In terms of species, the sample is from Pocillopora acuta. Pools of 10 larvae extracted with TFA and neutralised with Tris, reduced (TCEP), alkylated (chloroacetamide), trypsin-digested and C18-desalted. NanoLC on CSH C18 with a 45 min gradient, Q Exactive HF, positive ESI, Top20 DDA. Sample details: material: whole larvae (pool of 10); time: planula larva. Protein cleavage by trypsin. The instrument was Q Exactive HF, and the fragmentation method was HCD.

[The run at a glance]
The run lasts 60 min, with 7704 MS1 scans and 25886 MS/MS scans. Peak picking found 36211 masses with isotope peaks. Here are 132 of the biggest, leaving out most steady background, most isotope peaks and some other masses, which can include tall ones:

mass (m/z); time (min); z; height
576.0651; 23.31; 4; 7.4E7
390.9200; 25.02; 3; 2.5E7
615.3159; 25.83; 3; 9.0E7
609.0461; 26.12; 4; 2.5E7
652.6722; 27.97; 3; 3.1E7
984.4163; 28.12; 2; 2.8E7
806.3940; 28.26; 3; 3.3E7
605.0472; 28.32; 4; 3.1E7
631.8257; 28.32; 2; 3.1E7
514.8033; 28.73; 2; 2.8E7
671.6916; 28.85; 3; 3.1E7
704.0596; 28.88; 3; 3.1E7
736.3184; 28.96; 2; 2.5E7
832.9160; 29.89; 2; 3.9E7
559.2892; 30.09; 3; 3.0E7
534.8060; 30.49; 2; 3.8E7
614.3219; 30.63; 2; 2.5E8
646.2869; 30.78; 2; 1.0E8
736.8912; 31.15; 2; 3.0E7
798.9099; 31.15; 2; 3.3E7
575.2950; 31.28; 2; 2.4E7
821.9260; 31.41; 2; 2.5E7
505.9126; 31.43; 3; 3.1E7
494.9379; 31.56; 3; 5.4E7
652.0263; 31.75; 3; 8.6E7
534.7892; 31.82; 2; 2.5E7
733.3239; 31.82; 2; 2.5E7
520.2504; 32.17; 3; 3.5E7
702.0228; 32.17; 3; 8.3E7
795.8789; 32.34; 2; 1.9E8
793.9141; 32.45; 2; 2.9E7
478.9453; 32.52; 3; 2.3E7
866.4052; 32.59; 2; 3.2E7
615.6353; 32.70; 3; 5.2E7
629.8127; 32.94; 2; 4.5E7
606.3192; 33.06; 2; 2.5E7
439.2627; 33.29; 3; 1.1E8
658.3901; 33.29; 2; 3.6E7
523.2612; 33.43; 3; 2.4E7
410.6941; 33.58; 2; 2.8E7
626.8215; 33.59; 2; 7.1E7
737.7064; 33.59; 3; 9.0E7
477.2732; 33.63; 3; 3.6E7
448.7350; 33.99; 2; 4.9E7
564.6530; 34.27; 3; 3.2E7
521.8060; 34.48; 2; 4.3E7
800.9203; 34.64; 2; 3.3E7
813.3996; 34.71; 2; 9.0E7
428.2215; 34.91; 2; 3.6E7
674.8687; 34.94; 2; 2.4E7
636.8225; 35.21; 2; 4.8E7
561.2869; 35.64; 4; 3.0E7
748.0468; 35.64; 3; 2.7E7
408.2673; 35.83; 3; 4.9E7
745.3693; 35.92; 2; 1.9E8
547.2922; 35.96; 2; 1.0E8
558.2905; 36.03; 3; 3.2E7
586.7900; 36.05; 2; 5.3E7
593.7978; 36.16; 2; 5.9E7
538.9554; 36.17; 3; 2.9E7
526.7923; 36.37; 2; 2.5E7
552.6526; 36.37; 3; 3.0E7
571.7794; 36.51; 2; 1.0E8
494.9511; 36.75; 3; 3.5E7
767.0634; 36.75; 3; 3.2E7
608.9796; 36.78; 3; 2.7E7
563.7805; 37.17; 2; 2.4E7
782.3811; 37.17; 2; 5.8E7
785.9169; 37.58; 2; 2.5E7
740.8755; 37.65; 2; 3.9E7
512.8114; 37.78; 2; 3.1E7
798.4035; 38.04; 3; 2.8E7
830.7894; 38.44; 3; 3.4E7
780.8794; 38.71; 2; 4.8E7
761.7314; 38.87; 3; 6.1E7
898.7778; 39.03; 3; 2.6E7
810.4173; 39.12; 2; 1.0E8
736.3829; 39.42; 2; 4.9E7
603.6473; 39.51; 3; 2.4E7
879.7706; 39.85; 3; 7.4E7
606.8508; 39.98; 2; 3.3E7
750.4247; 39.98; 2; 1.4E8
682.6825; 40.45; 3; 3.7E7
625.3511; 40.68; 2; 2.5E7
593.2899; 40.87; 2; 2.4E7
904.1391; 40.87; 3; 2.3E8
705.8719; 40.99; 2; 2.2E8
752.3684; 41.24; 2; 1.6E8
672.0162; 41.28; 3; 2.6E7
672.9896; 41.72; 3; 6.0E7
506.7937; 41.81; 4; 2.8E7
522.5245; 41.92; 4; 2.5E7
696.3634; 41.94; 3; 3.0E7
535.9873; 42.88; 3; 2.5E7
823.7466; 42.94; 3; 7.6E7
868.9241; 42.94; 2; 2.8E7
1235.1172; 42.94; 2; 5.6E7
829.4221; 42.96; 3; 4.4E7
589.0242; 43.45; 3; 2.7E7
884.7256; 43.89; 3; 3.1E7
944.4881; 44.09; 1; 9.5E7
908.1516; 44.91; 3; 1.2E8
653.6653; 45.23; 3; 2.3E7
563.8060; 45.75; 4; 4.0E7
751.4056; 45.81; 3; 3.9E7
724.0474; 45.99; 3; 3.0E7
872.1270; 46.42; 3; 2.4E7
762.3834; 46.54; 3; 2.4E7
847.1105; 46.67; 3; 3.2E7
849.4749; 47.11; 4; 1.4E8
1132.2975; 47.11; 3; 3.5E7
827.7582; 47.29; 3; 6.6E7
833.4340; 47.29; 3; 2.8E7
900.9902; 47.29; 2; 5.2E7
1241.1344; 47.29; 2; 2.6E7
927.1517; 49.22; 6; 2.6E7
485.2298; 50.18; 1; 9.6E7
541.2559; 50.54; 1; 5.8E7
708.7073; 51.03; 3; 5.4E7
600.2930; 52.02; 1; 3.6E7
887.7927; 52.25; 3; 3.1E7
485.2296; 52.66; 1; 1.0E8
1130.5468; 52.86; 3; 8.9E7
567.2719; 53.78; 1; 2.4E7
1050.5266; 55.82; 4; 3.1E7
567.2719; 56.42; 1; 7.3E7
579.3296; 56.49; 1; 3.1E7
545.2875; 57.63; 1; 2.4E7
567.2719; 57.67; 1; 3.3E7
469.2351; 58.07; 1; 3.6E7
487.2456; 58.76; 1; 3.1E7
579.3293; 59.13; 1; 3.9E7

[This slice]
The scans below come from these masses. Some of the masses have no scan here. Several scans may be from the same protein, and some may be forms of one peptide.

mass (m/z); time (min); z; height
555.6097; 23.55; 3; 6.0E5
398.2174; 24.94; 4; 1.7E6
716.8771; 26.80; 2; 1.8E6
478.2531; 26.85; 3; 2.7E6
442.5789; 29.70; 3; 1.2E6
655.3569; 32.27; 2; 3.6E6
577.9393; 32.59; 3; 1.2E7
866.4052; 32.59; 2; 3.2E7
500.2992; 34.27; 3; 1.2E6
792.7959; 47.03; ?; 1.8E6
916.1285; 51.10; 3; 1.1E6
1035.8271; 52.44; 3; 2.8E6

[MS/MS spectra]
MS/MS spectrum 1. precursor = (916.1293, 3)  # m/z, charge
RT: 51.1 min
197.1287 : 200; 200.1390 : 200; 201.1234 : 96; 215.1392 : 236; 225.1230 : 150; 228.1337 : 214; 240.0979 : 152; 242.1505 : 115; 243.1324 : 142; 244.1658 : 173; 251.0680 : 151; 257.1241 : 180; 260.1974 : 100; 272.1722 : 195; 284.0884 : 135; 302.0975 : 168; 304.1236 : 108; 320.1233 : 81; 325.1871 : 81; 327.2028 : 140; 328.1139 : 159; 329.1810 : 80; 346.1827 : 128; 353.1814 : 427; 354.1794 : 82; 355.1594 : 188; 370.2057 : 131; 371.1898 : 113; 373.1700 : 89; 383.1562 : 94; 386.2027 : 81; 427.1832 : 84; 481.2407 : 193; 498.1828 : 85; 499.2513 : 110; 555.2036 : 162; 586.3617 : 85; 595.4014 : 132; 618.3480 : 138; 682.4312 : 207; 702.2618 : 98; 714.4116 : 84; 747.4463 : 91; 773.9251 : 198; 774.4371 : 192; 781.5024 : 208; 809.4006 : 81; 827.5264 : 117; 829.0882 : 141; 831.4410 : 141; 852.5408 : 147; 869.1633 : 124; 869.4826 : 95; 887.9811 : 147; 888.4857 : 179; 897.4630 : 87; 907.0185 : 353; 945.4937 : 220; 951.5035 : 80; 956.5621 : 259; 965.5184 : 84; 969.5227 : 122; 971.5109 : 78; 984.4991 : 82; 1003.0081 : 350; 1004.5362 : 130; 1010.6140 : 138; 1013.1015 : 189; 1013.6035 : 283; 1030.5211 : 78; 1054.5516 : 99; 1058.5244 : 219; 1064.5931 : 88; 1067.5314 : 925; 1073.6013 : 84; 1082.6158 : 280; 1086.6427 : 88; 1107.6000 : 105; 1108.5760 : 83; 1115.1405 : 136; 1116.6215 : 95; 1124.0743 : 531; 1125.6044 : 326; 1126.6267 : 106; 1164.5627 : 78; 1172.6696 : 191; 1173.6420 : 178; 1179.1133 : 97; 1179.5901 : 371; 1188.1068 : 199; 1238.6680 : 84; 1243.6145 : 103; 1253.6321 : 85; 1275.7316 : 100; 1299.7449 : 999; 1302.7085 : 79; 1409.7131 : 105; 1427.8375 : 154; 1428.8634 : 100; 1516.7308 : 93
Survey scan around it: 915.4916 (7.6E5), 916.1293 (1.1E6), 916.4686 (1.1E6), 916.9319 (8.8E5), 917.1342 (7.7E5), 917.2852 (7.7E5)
Candidate peptides: {"ELQQIEDDLDAAESRLSTITEQLK picked at isotope +1": "99%"}
Protein: Tropomyosin (pdam_00000811, A0A3M6TVE0, Pocillopora damicornis)
Identified fragments: {"a2": 215.14, "b2-H2O": 225.12, "b2": 243.13, "y2": 260.20, "b3-H2O": 353.18, "b3": 371.19, "b4-H2O": 481.24, "b4": 499.25, "y5": 618.35, "y6-NH3": 714.41, "y14++": 773.93, "y15++": 831.44, "y16++": 887.98, "y16++ isotope": 888.49, "y17++": 945.49, "y18++": 1003.01, "y19-H2O++": 1058.52, "y19++": 1067.53, "y20++": 1124.07, "y21++": 1188.11, "b22++": 1243.61, "y11": 1275.73}

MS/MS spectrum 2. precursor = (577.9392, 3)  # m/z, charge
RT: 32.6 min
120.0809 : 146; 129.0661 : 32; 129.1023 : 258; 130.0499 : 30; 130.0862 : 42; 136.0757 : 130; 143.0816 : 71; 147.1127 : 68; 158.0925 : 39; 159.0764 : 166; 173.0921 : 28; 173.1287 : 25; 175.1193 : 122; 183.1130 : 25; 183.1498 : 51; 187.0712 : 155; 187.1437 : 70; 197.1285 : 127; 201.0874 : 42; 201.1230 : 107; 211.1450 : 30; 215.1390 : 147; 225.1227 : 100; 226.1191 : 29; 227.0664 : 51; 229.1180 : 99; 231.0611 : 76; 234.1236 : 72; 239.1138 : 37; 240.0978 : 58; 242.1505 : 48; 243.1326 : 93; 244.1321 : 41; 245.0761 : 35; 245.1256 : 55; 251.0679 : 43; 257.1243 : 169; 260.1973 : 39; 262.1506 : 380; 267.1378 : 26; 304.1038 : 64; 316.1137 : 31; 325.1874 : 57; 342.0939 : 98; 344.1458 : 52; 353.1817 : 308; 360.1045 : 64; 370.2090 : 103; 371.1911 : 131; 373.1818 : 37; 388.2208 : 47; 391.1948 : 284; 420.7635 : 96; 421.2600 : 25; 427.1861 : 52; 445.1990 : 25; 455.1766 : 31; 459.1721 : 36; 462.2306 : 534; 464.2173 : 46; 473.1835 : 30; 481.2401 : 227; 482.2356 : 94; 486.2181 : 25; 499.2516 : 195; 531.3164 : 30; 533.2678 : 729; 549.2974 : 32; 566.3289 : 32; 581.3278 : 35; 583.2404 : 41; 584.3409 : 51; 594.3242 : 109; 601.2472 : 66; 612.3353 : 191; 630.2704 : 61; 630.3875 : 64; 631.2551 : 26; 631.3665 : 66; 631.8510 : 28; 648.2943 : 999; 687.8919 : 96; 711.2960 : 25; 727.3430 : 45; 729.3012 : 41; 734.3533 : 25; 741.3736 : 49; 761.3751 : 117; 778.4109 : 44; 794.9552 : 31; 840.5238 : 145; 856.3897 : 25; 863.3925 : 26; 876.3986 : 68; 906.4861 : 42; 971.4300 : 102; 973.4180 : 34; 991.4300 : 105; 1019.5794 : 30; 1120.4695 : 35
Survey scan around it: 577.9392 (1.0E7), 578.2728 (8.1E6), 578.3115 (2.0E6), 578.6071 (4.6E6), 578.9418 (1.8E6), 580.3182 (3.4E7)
Candidate peptides: {"ELQQIEDDLDAAESR": "99%"}
Protein: Tropomyosin (pdam_00000811, A0A3M6TVE0, Pocillopora damicornis)
Identified fragments: {"int. AA": 143.08, "y1-NH3": 158.09, "int. DA-CO": 159.08, "int. AE-CO": 173.09, "y1": 175.12, "int. DA": 187.07, "int. AE": 201.09, "int. DL-CO": 201.12, "a2": 215.14, "b2-H2O": 225.12, "int. ED-H2O": 227.07, "int. DL": 229.12, "int. DD": 231.06, "int. LQ": 242.15, "b2": 243.13, "int. ED": 245.08, "y2-NH3": 245.13, "int. QQ": 257.12, "y2": 262.15, "y5++": 267.14, "int. EDD-H2O": 342.09, "int. DDL": 344.15, "b3-H2O": 353.18, "int. EDD": 360.10, "int. LQQ": 370.21, "b3": 371.19, "y3-H2O": 373.18, "y3": 391.19, "y4-NH3": 445.20, "int. DDLD": 459.17, "y4": 462.23, "int. IEDD": 473.18, "b4-H2O": 481.24, "int. QIED": 486.22, "b4": 499.25, "y5": 533.27, "a5": 584.34, "b5-H2O": 594.32, "b5": 612.34, "y6": 648.29, "b6": 741.37, "y7": 761.38, "b7": 856.39, "y8": 876.40, "b8": 971.43, "y9-H2O": 973.42, "y9": 991.43, "y10": 1120.47}

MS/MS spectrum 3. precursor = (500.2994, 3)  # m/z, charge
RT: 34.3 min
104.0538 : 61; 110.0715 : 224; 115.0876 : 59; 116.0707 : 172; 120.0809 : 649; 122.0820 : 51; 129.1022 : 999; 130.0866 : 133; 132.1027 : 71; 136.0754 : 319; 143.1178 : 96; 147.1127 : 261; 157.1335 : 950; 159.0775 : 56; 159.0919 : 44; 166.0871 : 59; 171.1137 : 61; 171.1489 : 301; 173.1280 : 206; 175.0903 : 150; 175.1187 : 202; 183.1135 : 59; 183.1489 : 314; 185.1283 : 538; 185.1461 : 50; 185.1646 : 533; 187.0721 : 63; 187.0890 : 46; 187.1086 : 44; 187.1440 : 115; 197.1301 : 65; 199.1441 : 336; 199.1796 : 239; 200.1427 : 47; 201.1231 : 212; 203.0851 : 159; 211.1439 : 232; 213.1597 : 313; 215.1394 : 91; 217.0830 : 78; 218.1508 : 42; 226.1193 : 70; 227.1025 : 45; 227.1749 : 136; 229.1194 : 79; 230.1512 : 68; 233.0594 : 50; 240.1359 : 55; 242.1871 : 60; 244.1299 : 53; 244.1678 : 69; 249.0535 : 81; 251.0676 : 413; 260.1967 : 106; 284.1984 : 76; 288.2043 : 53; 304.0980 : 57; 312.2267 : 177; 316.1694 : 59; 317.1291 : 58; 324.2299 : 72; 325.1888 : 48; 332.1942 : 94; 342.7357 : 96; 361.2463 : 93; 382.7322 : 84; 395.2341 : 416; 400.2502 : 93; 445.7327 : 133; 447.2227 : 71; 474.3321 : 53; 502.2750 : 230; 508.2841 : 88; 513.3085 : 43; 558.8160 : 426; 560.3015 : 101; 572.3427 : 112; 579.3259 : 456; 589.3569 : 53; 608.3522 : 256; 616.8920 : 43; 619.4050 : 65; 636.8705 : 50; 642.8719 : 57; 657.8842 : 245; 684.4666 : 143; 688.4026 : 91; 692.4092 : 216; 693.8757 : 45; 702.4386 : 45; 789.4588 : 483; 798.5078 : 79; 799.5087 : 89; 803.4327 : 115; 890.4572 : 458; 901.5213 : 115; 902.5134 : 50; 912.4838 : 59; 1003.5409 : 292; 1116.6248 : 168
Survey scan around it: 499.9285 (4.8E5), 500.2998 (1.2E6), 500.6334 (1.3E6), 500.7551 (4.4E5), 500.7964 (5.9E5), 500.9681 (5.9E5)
Candidate peptides: {"ALVVLLSDKIDNAK": "99%"}
Protein: Uncharacterized protein (PMEA_00028198, A0AAU9XQE8, Pocillopora meandrina)
Identified fragments: {"y1-H2O": 129.10, "y1-NH3": 130.09, "y1": 147.11, "a2": 157.13, "b2": 185.13, "y2-NH3": 201.12, "y2": 218.15, "b3": 284.20, "int. LVV": 312.23, "y3": 332.19, "y8++": 445.73, "y4": 447.22, "y9++": 502.28, "y10++": 558.82, "y5": 560.30, "y11++": 608.35, "y12++": 657.88, "y6": 688.40, "y7": 803.43, "y8": 890.46, "y9": 1003.54, "y10": 1116.62}

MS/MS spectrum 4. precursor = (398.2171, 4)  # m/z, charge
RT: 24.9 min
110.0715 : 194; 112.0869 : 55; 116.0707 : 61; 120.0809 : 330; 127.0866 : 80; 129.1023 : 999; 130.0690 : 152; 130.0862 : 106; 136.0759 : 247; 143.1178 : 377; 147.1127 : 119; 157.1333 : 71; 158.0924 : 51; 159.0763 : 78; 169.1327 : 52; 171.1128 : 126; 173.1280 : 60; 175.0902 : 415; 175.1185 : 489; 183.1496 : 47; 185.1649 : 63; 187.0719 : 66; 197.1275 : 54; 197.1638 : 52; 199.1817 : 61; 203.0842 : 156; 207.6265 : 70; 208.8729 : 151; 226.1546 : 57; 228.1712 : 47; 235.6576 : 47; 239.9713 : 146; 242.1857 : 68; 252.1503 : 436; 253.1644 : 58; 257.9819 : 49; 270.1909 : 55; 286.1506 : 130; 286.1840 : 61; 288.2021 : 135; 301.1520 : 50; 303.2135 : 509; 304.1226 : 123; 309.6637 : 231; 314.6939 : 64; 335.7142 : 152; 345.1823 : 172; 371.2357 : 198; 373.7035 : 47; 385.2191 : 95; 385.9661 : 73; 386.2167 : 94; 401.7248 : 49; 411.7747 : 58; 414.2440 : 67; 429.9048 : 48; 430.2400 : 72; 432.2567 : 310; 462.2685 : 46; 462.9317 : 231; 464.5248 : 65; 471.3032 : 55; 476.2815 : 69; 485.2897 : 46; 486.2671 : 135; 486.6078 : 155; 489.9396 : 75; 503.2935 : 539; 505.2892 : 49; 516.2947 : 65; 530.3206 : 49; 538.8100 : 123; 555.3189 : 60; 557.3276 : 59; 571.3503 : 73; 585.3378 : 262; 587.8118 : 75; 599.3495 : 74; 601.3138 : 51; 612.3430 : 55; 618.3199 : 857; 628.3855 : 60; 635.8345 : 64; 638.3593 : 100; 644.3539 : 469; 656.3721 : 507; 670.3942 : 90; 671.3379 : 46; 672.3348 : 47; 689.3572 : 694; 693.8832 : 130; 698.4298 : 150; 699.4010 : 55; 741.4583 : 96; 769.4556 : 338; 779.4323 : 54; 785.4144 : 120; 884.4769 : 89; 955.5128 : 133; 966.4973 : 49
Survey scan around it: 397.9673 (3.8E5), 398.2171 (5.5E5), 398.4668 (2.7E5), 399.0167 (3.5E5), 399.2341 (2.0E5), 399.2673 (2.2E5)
Candidate peptides: {"MAVLRDTLADAEKR picked at isotope +1": "99%"}
Protein: Tropomyosin (pdam_00000811, A0A3M6TVE0, Pocillopora damicornis)
Identified fragments: {"immonium R-NH3": 112.09, "int. AV-CO": 143.12, "y1-NH3": 158.09, "int. AD-CO": 159.08, "int. AV": 171.11, "a2": 175.09, "y1": 175.12, "int. AD": 187.07, "b2": 203.08, "y3-H2O++": 207.63, "y4++": 252.15, "int. LR": 270.19, "y2-NH3": 286.18, "y5-NH3++": 301.15, "y2": 303.21, "y5++": 309.66, "y6++": 345.18, "int. LRD": 385.22, "y7++": 401.72, "y3-H2O": 414.24, "y11+++": 429.90, "y11+++ isotope": 430.24, "y3": 432.26, "y12+++": 462.93, "b9++": 486.27, "y13+++": 486.61, "y4": 503.29, "y10++": 587.81, "y5": 618.32, "y11-NH3++": 635.83, "y11++": 644.35, "y6-NH3": 672.33, "y6": 689.36, "y12++": 693.88, "y7-NH3": 785.41}

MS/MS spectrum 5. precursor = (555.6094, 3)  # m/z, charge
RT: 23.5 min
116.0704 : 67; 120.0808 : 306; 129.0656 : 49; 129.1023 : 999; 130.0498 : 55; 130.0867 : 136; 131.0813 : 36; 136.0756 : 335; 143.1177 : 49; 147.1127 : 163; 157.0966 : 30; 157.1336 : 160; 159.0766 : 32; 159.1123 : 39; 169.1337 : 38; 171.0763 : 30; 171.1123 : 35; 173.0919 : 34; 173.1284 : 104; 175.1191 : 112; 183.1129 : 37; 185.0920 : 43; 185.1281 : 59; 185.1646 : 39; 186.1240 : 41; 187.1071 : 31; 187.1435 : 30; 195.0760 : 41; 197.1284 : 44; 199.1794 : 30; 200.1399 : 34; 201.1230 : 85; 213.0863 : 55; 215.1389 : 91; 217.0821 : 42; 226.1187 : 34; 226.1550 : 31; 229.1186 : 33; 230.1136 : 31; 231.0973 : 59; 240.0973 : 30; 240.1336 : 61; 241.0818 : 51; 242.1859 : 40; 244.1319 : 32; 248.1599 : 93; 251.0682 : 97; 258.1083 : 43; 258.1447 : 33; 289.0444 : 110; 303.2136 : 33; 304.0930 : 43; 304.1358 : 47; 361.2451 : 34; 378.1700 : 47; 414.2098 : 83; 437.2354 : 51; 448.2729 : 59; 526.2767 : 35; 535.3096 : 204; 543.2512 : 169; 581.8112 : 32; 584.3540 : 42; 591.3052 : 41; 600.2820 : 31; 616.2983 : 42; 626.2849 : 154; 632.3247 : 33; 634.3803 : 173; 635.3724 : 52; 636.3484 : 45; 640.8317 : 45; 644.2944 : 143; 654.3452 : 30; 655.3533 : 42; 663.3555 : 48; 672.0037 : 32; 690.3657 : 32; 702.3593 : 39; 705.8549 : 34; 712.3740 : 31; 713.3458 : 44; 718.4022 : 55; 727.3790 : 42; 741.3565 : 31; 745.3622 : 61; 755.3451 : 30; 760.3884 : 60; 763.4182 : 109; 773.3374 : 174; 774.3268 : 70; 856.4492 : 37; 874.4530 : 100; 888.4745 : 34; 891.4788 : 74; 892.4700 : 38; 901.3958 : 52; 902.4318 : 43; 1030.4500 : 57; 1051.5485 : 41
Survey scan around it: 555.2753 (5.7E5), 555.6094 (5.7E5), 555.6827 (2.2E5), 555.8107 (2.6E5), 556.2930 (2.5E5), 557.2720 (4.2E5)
Candidate peptides: {"DRAAETEQEVSSLTK picked at isotope +1": "99%"}
Protein: Tropomyosin (pdam_00000811, A0A3M6TVE0, Pocillopora damicornis)
Identified fragments: {"y2-NH3++": 116.07, "y1-H2O": 129.10, "y1-NH3": 130.09, "y1": 147.11, "y2": 248.16, "y3": 361.25, "b7-H2O++": 378.17, "b4": 414.21, "y8-H2O++": 437.24, "y4": 448.27, "y5": 535.31, "b5": 543.25, "b6-H2O": 626.28, "y6": 634.38, "b6": 644.29, "b7-H2O": 755.35, "y7": 763.42, "b7": 773.34, "y8-NH3": 874.45, "y8": 891.48, "b8": 901.40, "b9": 1030.45}

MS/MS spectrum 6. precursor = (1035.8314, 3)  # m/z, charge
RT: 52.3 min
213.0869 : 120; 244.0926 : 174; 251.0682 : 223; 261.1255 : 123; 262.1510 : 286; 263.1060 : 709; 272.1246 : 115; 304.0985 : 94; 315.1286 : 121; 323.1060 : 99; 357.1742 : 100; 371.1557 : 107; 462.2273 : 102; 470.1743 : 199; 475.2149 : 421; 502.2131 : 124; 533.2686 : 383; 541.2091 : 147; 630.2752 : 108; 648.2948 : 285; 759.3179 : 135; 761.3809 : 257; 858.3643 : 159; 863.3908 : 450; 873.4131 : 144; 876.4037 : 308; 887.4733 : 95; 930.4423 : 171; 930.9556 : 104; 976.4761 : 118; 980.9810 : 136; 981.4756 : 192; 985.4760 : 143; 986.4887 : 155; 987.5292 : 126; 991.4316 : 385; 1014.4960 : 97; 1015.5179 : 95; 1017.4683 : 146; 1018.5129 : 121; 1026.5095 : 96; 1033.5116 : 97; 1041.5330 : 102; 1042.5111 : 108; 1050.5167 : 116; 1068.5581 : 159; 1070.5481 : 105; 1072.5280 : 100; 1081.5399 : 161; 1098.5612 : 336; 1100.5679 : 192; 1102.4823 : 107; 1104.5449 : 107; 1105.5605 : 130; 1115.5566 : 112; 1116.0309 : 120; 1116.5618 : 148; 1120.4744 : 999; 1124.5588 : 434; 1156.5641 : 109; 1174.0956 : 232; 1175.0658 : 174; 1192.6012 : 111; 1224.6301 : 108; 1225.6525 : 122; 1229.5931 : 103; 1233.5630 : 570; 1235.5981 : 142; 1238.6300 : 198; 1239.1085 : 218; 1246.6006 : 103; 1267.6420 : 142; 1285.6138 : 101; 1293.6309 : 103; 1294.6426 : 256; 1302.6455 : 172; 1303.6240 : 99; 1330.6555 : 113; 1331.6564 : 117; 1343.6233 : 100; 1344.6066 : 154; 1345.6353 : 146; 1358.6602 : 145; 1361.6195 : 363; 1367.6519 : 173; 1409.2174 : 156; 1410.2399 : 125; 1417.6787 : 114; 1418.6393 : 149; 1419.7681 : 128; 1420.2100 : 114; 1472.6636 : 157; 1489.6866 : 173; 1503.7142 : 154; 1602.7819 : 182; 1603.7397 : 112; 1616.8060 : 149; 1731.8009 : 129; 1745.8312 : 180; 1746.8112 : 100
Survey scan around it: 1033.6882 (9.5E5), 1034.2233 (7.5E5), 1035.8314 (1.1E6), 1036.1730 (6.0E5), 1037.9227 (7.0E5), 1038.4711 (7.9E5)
Relative to scan 2, the neutral mass is about 1373.68 Da heavier. The peaks in common include that scan's y2, y4, y5, y6, y7, y8, y9 and y10. Moved by the same mass: scan 2's b2 to 1616.81 (b15 here).
Candidate peptides: {"AAETEQEVSSLTKELQQIEDDLDAAESR": "99%"}
Protein: Tropomyosin (pdam_00000811, A0A3M6TVE0, Pocillopora damicornis)
Identified fragments: {"y2": 262.15, "b3": 272.12, "y4": 462.23, "b5": 502.21, "y5": 533.27, "b6": 630.28, "y6": 648.29, "b7": 759.32, "y7": 761.38, "y8": 876.40, "y16++": 930.44, "y17++": 980.98, "y17++ isotope": 981.48, "y9": 991.43, "y19-NH3++": 1072.53, "y10-H2O": 1102.48, "b20++": 1115.56, "y20-NH3++": 1116.03, "y10": 1120.47, "y20++": 1124.56, "y21++": 1174.10, "b22++": 1229.59, "y11": 1233.56, "y22++": 1238.63, "b12": 1246.60, "y23-H2O++": 1293.63, "y23++": 1302.65, "y12-H2O": 1343.62, "y12-NH3": 1344.61, "y24-NH3++": 1358.66, "y12": 1361.62, "y25++": 1417.68, "y13-NH3": 1472.66, "y13": 1489.69, "b14": 1503.71, "y14": 1602.78, "b15": 1616.81, "y15": 1731.80}

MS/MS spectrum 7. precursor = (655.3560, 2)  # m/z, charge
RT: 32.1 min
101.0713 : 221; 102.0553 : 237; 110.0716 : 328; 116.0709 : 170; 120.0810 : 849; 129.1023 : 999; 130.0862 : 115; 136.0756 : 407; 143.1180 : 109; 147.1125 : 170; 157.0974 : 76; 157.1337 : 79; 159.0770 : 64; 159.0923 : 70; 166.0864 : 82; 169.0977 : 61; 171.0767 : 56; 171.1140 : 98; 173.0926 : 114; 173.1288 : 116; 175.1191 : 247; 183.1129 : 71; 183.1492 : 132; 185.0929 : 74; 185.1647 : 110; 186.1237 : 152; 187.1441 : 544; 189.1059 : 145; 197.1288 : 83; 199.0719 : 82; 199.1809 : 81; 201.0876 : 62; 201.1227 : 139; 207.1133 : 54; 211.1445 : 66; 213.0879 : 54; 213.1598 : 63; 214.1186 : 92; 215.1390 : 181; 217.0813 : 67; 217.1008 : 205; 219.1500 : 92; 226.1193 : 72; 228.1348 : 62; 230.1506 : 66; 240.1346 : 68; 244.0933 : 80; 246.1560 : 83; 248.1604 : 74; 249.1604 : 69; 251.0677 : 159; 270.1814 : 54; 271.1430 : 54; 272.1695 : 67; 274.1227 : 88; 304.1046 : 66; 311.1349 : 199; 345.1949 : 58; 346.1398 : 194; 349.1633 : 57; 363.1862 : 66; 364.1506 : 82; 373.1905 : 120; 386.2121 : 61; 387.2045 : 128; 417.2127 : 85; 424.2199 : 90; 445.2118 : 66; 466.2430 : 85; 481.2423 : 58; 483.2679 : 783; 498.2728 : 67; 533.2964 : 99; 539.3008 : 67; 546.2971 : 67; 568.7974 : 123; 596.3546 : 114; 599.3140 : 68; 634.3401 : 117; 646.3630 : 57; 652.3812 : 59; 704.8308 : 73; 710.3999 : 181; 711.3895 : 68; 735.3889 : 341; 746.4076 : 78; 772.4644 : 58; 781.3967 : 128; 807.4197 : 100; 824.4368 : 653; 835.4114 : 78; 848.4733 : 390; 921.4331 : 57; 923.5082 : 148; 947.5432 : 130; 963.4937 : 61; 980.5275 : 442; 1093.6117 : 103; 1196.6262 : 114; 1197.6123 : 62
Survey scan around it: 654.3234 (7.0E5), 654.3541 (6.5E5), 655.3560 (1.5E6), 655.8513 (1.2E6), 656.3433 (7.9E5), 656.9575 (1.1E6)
Candidate peptides: {"ICLGVNNLPGGPR": "90%"}
Protein: Uncharacterized protein (PMEA_00025647, A0AAU9VTQ3, Pocillopora meandrina)
Identified fragments: {"y1": 175.12, "a2": 189.11, "b2": 217.10, "int. LGV": 270.18, "y2": 272.17, "int. CLG": 274.12, "int. CLGV": 373.19, "y4": 386.21, "b4": 387.20, "y5-NH3": 466.24, "y5": 483.27, "y6": 596.35, "y7": 710.40, "y8-NH3": 807.42, "y8": 824.44, "y9": 923.51, "y10": 980.53, "y11": 1093.61, "y12": 1196.63}

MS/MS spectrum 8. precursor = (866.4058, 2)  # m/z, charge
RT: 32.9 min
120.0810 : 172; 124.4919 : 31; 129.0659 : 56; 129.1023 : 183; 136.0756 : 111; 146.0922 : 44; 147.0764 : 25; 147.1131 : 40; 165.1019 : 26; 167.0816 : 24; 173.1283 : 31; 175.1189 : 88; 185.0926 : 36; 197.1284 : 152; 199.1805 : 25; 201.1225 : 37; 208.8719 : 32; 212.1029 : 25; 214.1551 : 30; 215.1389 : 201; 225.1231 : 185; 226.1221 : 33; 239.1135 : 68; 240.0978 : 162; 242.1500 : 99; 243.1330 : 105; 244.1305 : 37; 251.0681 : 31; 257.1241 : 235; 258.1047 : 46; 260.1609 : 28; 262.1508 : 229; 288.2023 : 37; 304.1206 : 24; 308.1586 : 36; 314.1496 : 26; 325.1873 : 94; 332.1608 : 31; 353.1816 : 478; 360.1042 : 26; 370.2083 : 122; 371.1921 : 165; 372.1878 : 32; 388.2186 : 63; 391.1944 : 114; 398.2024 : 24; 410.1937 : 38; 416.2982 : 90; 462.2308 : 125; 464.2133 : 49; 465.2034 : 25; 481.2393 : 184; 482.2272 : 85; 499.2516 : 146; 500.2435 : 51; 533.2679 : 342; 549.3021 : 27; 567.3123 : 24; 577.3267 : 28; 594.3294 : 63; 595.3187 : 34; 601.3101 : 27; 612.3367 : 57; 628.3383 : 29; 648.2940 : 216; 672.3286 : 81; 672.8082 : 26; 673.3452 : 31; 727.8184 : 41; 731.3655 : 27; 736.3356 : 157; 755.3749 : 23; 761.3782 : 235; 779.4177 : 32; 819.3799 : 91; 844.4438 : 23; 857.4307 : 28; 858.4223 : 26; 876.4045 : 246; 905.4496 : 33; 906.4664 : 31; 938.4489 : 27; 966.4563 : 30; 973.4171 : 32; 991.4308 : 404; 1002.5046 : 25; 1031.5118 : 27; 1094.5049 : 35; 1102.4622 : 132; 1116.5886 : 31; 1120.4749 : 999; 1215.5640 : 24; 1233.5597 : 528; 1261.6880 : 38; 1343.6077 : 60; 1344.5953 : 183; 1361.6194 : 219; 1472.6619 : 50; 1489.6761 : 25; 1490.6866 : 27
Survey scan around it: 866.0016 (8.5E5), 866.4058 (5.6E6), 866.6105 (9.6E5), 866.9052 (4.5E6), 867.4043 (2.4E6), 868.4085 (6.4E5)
The same neutral mass as scan 2, in a different charge state and at about the same time. Recurring here: that scan's y3, y4, y5, y6, y7, y8, y9 and y10.
Candidate peptides: {"ELQQIEDDLDAAESR": "99%"}
Protein: Tropomyosin (pdam_00000811, A0A3M6TVE0, Pocillopora damicornis)
Identified fragments: {"y1": 175.12, "int. LQ-CO": 214.16, "a2": 215.14, "b2-H2O": 225.12, "int. LQ": 242.15, "b2": 243.13, "int. QQ": 257.12, "y2": 262.15, "b3-H2O": 353.18, "int. EDD": 360.10, "int. LQQ": 370.21, "b3": 371.19, "y7-H2O++": 372.19, "y3": 391.19, "y4": 462.23, "b4-H2O": 481.24, "b4-NH3": 482.23, "b4": 499.25, "y5": 533.27, "b5-H2O": 594.33, "b5": 612.34, "y6": 648.29, "y13-H2O++": 736.34, "y7": 761.38, "y8": 876.40, "y9-H2O": 973.42, "y9": 991.43, "y10-H2O": 1102.46, "y10": 1120.47, "y11": 1233.56, "y12-H2O": 1343.61, "y12-NH3": 1344.60, "y12": 1361.62, "y13-NH3": 1472.66, "y13": 1489.68, "y13 isotope": 1490.69}

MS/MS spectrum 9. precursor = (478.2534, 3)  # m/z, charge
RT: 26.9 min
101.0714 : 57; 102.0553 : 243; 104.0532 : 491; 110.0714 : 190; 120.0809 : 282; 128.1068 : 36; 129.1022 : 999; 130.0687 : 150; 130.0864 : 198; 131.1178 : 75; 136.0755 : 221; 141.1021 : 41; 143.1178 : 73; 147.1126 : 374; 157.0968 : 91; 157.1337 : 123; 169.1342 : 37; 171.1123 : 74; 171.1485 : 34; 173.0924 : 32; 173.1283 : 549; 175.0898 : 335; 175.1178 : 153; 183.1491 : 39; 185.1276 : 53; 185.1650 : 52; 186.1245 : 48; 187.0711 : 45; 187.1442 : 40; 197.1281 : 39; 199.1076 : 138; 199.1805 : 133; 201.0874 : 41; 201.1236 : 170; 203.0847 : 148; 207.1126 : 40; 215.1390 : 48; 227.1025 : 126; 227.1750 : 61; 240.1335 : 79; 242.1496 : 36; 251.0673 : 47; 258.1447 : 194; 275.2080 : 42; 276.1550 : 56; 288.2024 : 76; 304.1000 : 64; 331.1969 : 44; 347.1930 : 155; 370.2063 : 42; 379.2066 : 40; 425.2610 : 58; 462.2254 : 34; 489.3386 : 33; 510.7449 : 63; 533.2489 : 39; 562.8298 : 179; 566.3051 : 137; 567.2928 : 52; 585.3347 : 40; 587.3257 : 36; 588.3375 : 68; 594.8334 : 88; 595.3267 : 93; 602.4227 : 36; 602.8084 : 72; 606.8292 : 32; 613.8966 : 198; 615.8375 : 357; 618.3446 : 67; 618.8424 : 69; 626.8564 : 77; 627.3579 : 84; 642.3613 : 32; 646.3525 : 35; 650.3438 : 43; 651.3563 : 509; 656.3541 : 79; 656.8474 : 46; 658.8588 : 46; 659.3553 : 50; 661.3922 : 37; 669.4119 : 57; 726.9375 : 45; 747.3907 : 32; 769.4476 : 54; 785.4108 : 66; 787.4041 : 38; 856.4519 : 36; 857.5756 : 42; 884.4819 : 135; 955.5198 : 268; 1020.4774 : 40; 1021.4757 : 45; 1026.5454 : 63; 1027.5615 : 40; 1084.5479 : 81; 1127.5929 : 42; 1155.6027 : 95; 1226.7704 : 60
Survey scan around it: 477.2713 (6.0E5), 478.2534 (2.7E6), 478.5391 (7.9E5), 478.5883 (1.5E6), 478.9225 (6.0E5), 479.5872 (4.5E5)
Candidate peptides: {"MAVLRDTLADAEK": "99%"}
Protein: Tropomyosin (pdam_00000811, A0A3M6TVE0, Pocillopora damicornis)
Identified fragments: {"immonium E": 102.06, "immonium M": 104.05, "y1-H2O": 129.10, "y2-NH3++": 130.07, "y1-NH3": 130.09, "y1": 147.11, "a2": 175.09, "b2": 203.08, "y2-H2O": 258.14, "y2": 276.16, "y3": 347.19, "y4": 462.23, "y5": 533.25, "y10++": 566.31, "y11-H2O++": 606.83, "y11++": 615.84, "y12-H2O++": 642.36, "y12++": 651.36, "y7": 747.39, "b7": 787.40}

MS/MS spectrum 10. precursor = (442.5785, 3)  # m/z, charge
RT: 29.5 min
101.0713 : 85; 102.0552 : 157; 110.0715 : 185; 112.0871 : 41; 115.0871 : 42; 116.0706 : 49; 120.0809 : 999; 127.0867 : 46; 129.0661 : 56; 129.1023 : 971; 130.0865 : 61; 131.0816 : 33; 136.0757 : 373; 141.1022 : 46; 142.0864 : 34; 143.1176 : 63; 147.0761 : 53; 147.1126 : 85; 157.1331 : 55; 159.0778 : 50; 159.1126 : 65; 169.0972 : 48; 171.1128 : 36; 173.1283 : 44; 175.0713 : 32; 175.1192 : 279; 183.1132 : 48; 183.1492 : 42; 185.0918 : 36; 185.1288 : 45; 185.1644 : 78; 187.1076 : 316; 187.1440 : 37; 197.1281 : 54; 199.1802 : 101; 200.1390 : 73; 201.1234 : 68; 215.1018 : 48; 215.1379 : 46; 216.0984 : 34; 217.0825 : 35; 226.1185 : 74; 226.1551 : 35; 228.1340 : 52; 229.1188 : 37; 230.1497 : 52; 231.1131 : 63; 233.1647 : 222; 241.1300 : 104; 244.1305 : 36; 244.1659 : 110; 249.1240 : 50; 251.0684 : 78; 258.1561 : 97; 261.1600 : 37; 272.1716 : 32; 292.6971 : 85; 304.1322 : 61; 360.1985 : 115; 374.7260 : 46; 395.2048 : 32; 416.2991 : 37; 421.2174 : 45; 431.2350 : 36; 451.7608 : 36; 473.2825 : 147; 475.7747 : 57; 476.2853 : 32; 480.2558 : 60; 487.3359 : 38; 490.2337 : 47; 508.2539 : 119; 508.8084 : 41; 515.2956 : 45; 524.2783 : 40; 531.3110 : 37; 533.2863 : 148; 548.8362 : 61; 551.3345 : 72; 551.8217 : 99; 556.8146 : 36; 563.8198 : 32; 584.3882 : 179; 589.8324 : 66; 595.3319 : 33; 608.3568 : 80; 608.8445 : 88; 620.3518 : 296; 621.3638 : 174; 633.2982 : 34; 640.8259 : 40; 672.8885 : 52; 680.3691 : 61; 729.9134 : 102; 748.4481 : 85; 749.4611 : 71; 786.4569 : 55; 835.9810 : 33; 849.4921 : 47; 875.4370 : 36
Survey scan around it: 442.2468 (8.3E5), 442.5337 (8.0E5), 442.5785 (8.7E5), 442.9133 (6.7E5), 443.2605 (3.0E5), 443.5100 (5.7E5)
Candidate peptides: {"FLDTTKFIANR": "99%"}
Protein: Mitochondrial import inner membrane translocase subunit (pdam_00017280, A0A3M6TF84, Pocillopora damicornis)
Identified fragments: {"immonium R-NH3": 112.09, "immonium F": 120.08, "y1": 175.12, "a2": 233.16, "b2": 261.16, "y3": 360.20, "y6++": 374.73, "y4": 473.28, "y8++": 475.77, "y9-H2O++": 524.28, "y9++": 533.29, "y10++": 589.83, "y5": 620.35, "y6": 748.45, "y7": 849.49}

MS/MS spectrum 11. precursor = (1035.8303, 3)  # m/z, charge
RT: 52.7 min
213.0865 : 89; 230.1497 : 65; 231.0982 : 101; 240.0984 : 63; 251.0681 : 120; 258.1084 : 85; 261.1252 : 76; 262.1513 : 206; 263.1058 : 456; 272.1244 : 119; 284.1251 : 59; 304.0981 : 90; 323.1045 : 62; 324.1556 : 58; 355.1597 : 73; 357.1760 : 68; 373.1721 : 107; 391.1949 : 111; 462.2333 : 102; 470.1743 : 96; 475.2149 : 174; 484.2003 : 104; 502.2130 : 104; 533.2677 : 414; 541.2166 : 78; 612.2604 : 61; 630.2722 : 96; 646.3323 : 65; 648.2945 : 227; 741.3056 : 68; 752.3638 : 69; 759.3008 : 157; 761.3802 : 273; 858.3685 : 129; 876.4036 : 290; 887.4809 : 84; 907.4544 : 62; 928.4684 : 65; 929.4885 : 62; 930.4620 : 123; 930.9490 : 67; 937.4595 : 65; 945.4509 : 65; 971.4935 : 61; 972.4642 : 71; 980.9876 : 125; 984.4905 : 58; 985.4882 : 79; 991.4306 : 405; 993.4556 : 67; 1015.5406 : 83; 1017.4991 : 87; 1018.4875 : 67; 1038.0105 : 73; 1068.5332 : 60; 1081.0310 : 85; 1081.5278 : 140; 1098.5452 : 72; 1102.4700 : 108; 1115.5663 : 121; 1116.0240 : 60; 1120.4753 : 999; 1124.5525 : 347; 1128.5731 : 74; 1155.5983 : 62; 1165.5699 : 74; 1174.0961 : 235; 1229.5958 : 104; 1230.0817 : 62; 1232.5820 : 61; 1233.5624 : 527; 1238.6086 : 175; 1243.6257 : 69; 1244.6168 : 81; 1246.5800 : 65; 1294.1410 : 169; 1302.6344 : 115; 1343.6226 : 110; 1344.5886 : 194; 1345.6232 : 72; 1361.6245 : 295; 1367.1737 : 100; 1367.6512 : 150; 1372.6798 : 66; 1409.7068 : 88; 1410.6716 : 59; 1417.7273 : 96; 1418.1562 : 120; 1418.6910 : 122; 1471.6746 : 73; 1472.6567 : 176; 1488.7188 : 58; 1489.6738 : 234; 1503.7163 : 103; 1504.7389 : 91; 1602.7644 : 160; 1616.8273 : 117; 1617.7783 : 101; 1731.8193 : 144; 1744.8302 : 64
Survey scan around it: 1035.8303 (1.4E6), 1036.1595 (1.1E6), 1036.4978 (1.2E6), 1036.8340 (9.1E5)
Same precursor as scan 6 and at about the same time. Recurring here: that scan's y14, y15, y16++, y17++, y20++, y21++, y22++ and y23++.
Candidate peptides: {"AAETEQEVSSLTKELQQIEDDLDAAESR": "99%"}
Protein: Tropomyosin (pdam_00000811, A0A3M6TVE0, Pocillopora damicornis)
Identified fragments: {"int. ET-H2O": 213.09, "int. TK": 230.15, "int. ET": 231.10, "int. EQ-H2O": 240.10, "int. EQ": 258.11, "y2": 262.15, "b3": 272.12, "b4-H2O": 355.16, "int. QEV": 357.18, "b4": 373.17, "y3": 391.19, "y4": 462.23, "b5-H2O": 484.20, "b5": 502.21, "y5": 533.27, "b6-H2O": 612.26, "b6": 630.27, "y6": 648.29, "b7-H2O": 741.31, "b14++": 752.36, "y7": 761.38, "y8": 876.40, "y16++": 930.46, "y25+++": 945.45, "y17-NH3++": 972.46, "y17++": 980.99, "b18-H2O++": 984.49, "y9": 991.43, "y19++": 1081.03, "y19++ isotope": 1081.53, "y10-H2O": 1102.47, "y20-NH3++": 1116.02, "y10": 1120.48, "y20++": 1124.55, "y21-NH3++": 1165.57, "y21++": 1174.10, "b22++": 1229.60, "y22-NH3++": 1230.08, "y11": 1233.56, "y22++": 1238.61, "b12": 1246.58, "y23-NH3++": 1294.14, "y23++": 1302.63, "y12-H2O": 1343.62, "y12-NH3": 1344.59, "y12": 1361.62, "y24++": 1367.17, "y13-H2O": 1471.67, "y13-NH3": 1472.66, "y13": 1489.67, "b14": 1503.72, "y14": 1602.76, "y15": 1731.82}

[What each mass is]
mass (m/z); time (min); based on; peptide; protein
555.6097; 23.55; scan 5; DRAAETEQEVSSLTK picked at isotope +1; Tropomyosin (A0A3M6TVE0)
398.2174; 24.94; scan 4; MAVLRDTLADAEKR picked at isotope +1; Tropomyosin (A0A3M6TVE0)
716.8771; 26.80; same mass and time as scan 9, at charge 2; MAVLRDTLADAEK; Tropomyosin (A0A3M6TVE0)
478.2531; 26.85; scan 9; MAVLRDTLADAEK; Tropomyosin (A0A3M6TVE0)
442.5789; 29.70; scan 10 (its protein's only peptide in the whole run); FLDTTKFIANR; Mitochondrial import inner membrane translocase subunit (A0A3M6TF84) (rests on one peptide)
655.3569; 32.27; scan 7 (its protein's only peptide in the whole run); ICLGVNNLPGGPR; Uncharacterized protein (A0AAU9VTQ3) (rests on one peptide)
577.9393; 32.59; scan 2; ELQQIEDDLDAAESR; Tropomyosin (A0A3M6TVE0)
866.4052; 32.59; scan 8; ELQQIEDDLDAAESR; Tropomyosin (A0A3M6TVE0)
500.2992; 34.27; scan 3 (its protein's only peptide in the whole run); ALVVLLSDKIDNAK; Uncharacterized protein (A0AAU9XQE8) (rests on one peptide)
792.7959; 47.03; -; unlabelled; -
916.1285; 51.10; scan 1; ELQQIEDDLDAAESRLSTITEQLK picked at isotope +1; Tropomyosin (A0A3M6TVE0)
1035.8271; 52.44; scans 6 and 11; AAETEQEVSSLTKELQQIEDDLDAAESR; Tropomyosin (A0A3M6TVE0)

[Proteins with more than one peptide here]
- Scans 1, 2, 4, 5, 6, 8, 9 and 11: 6 peptides of Tropomyosin (pdam_00000811, A0A3M6TVE0, Pocillopora damicornis). These scans cover residues 8-21 and 34-72 of its 242 residues.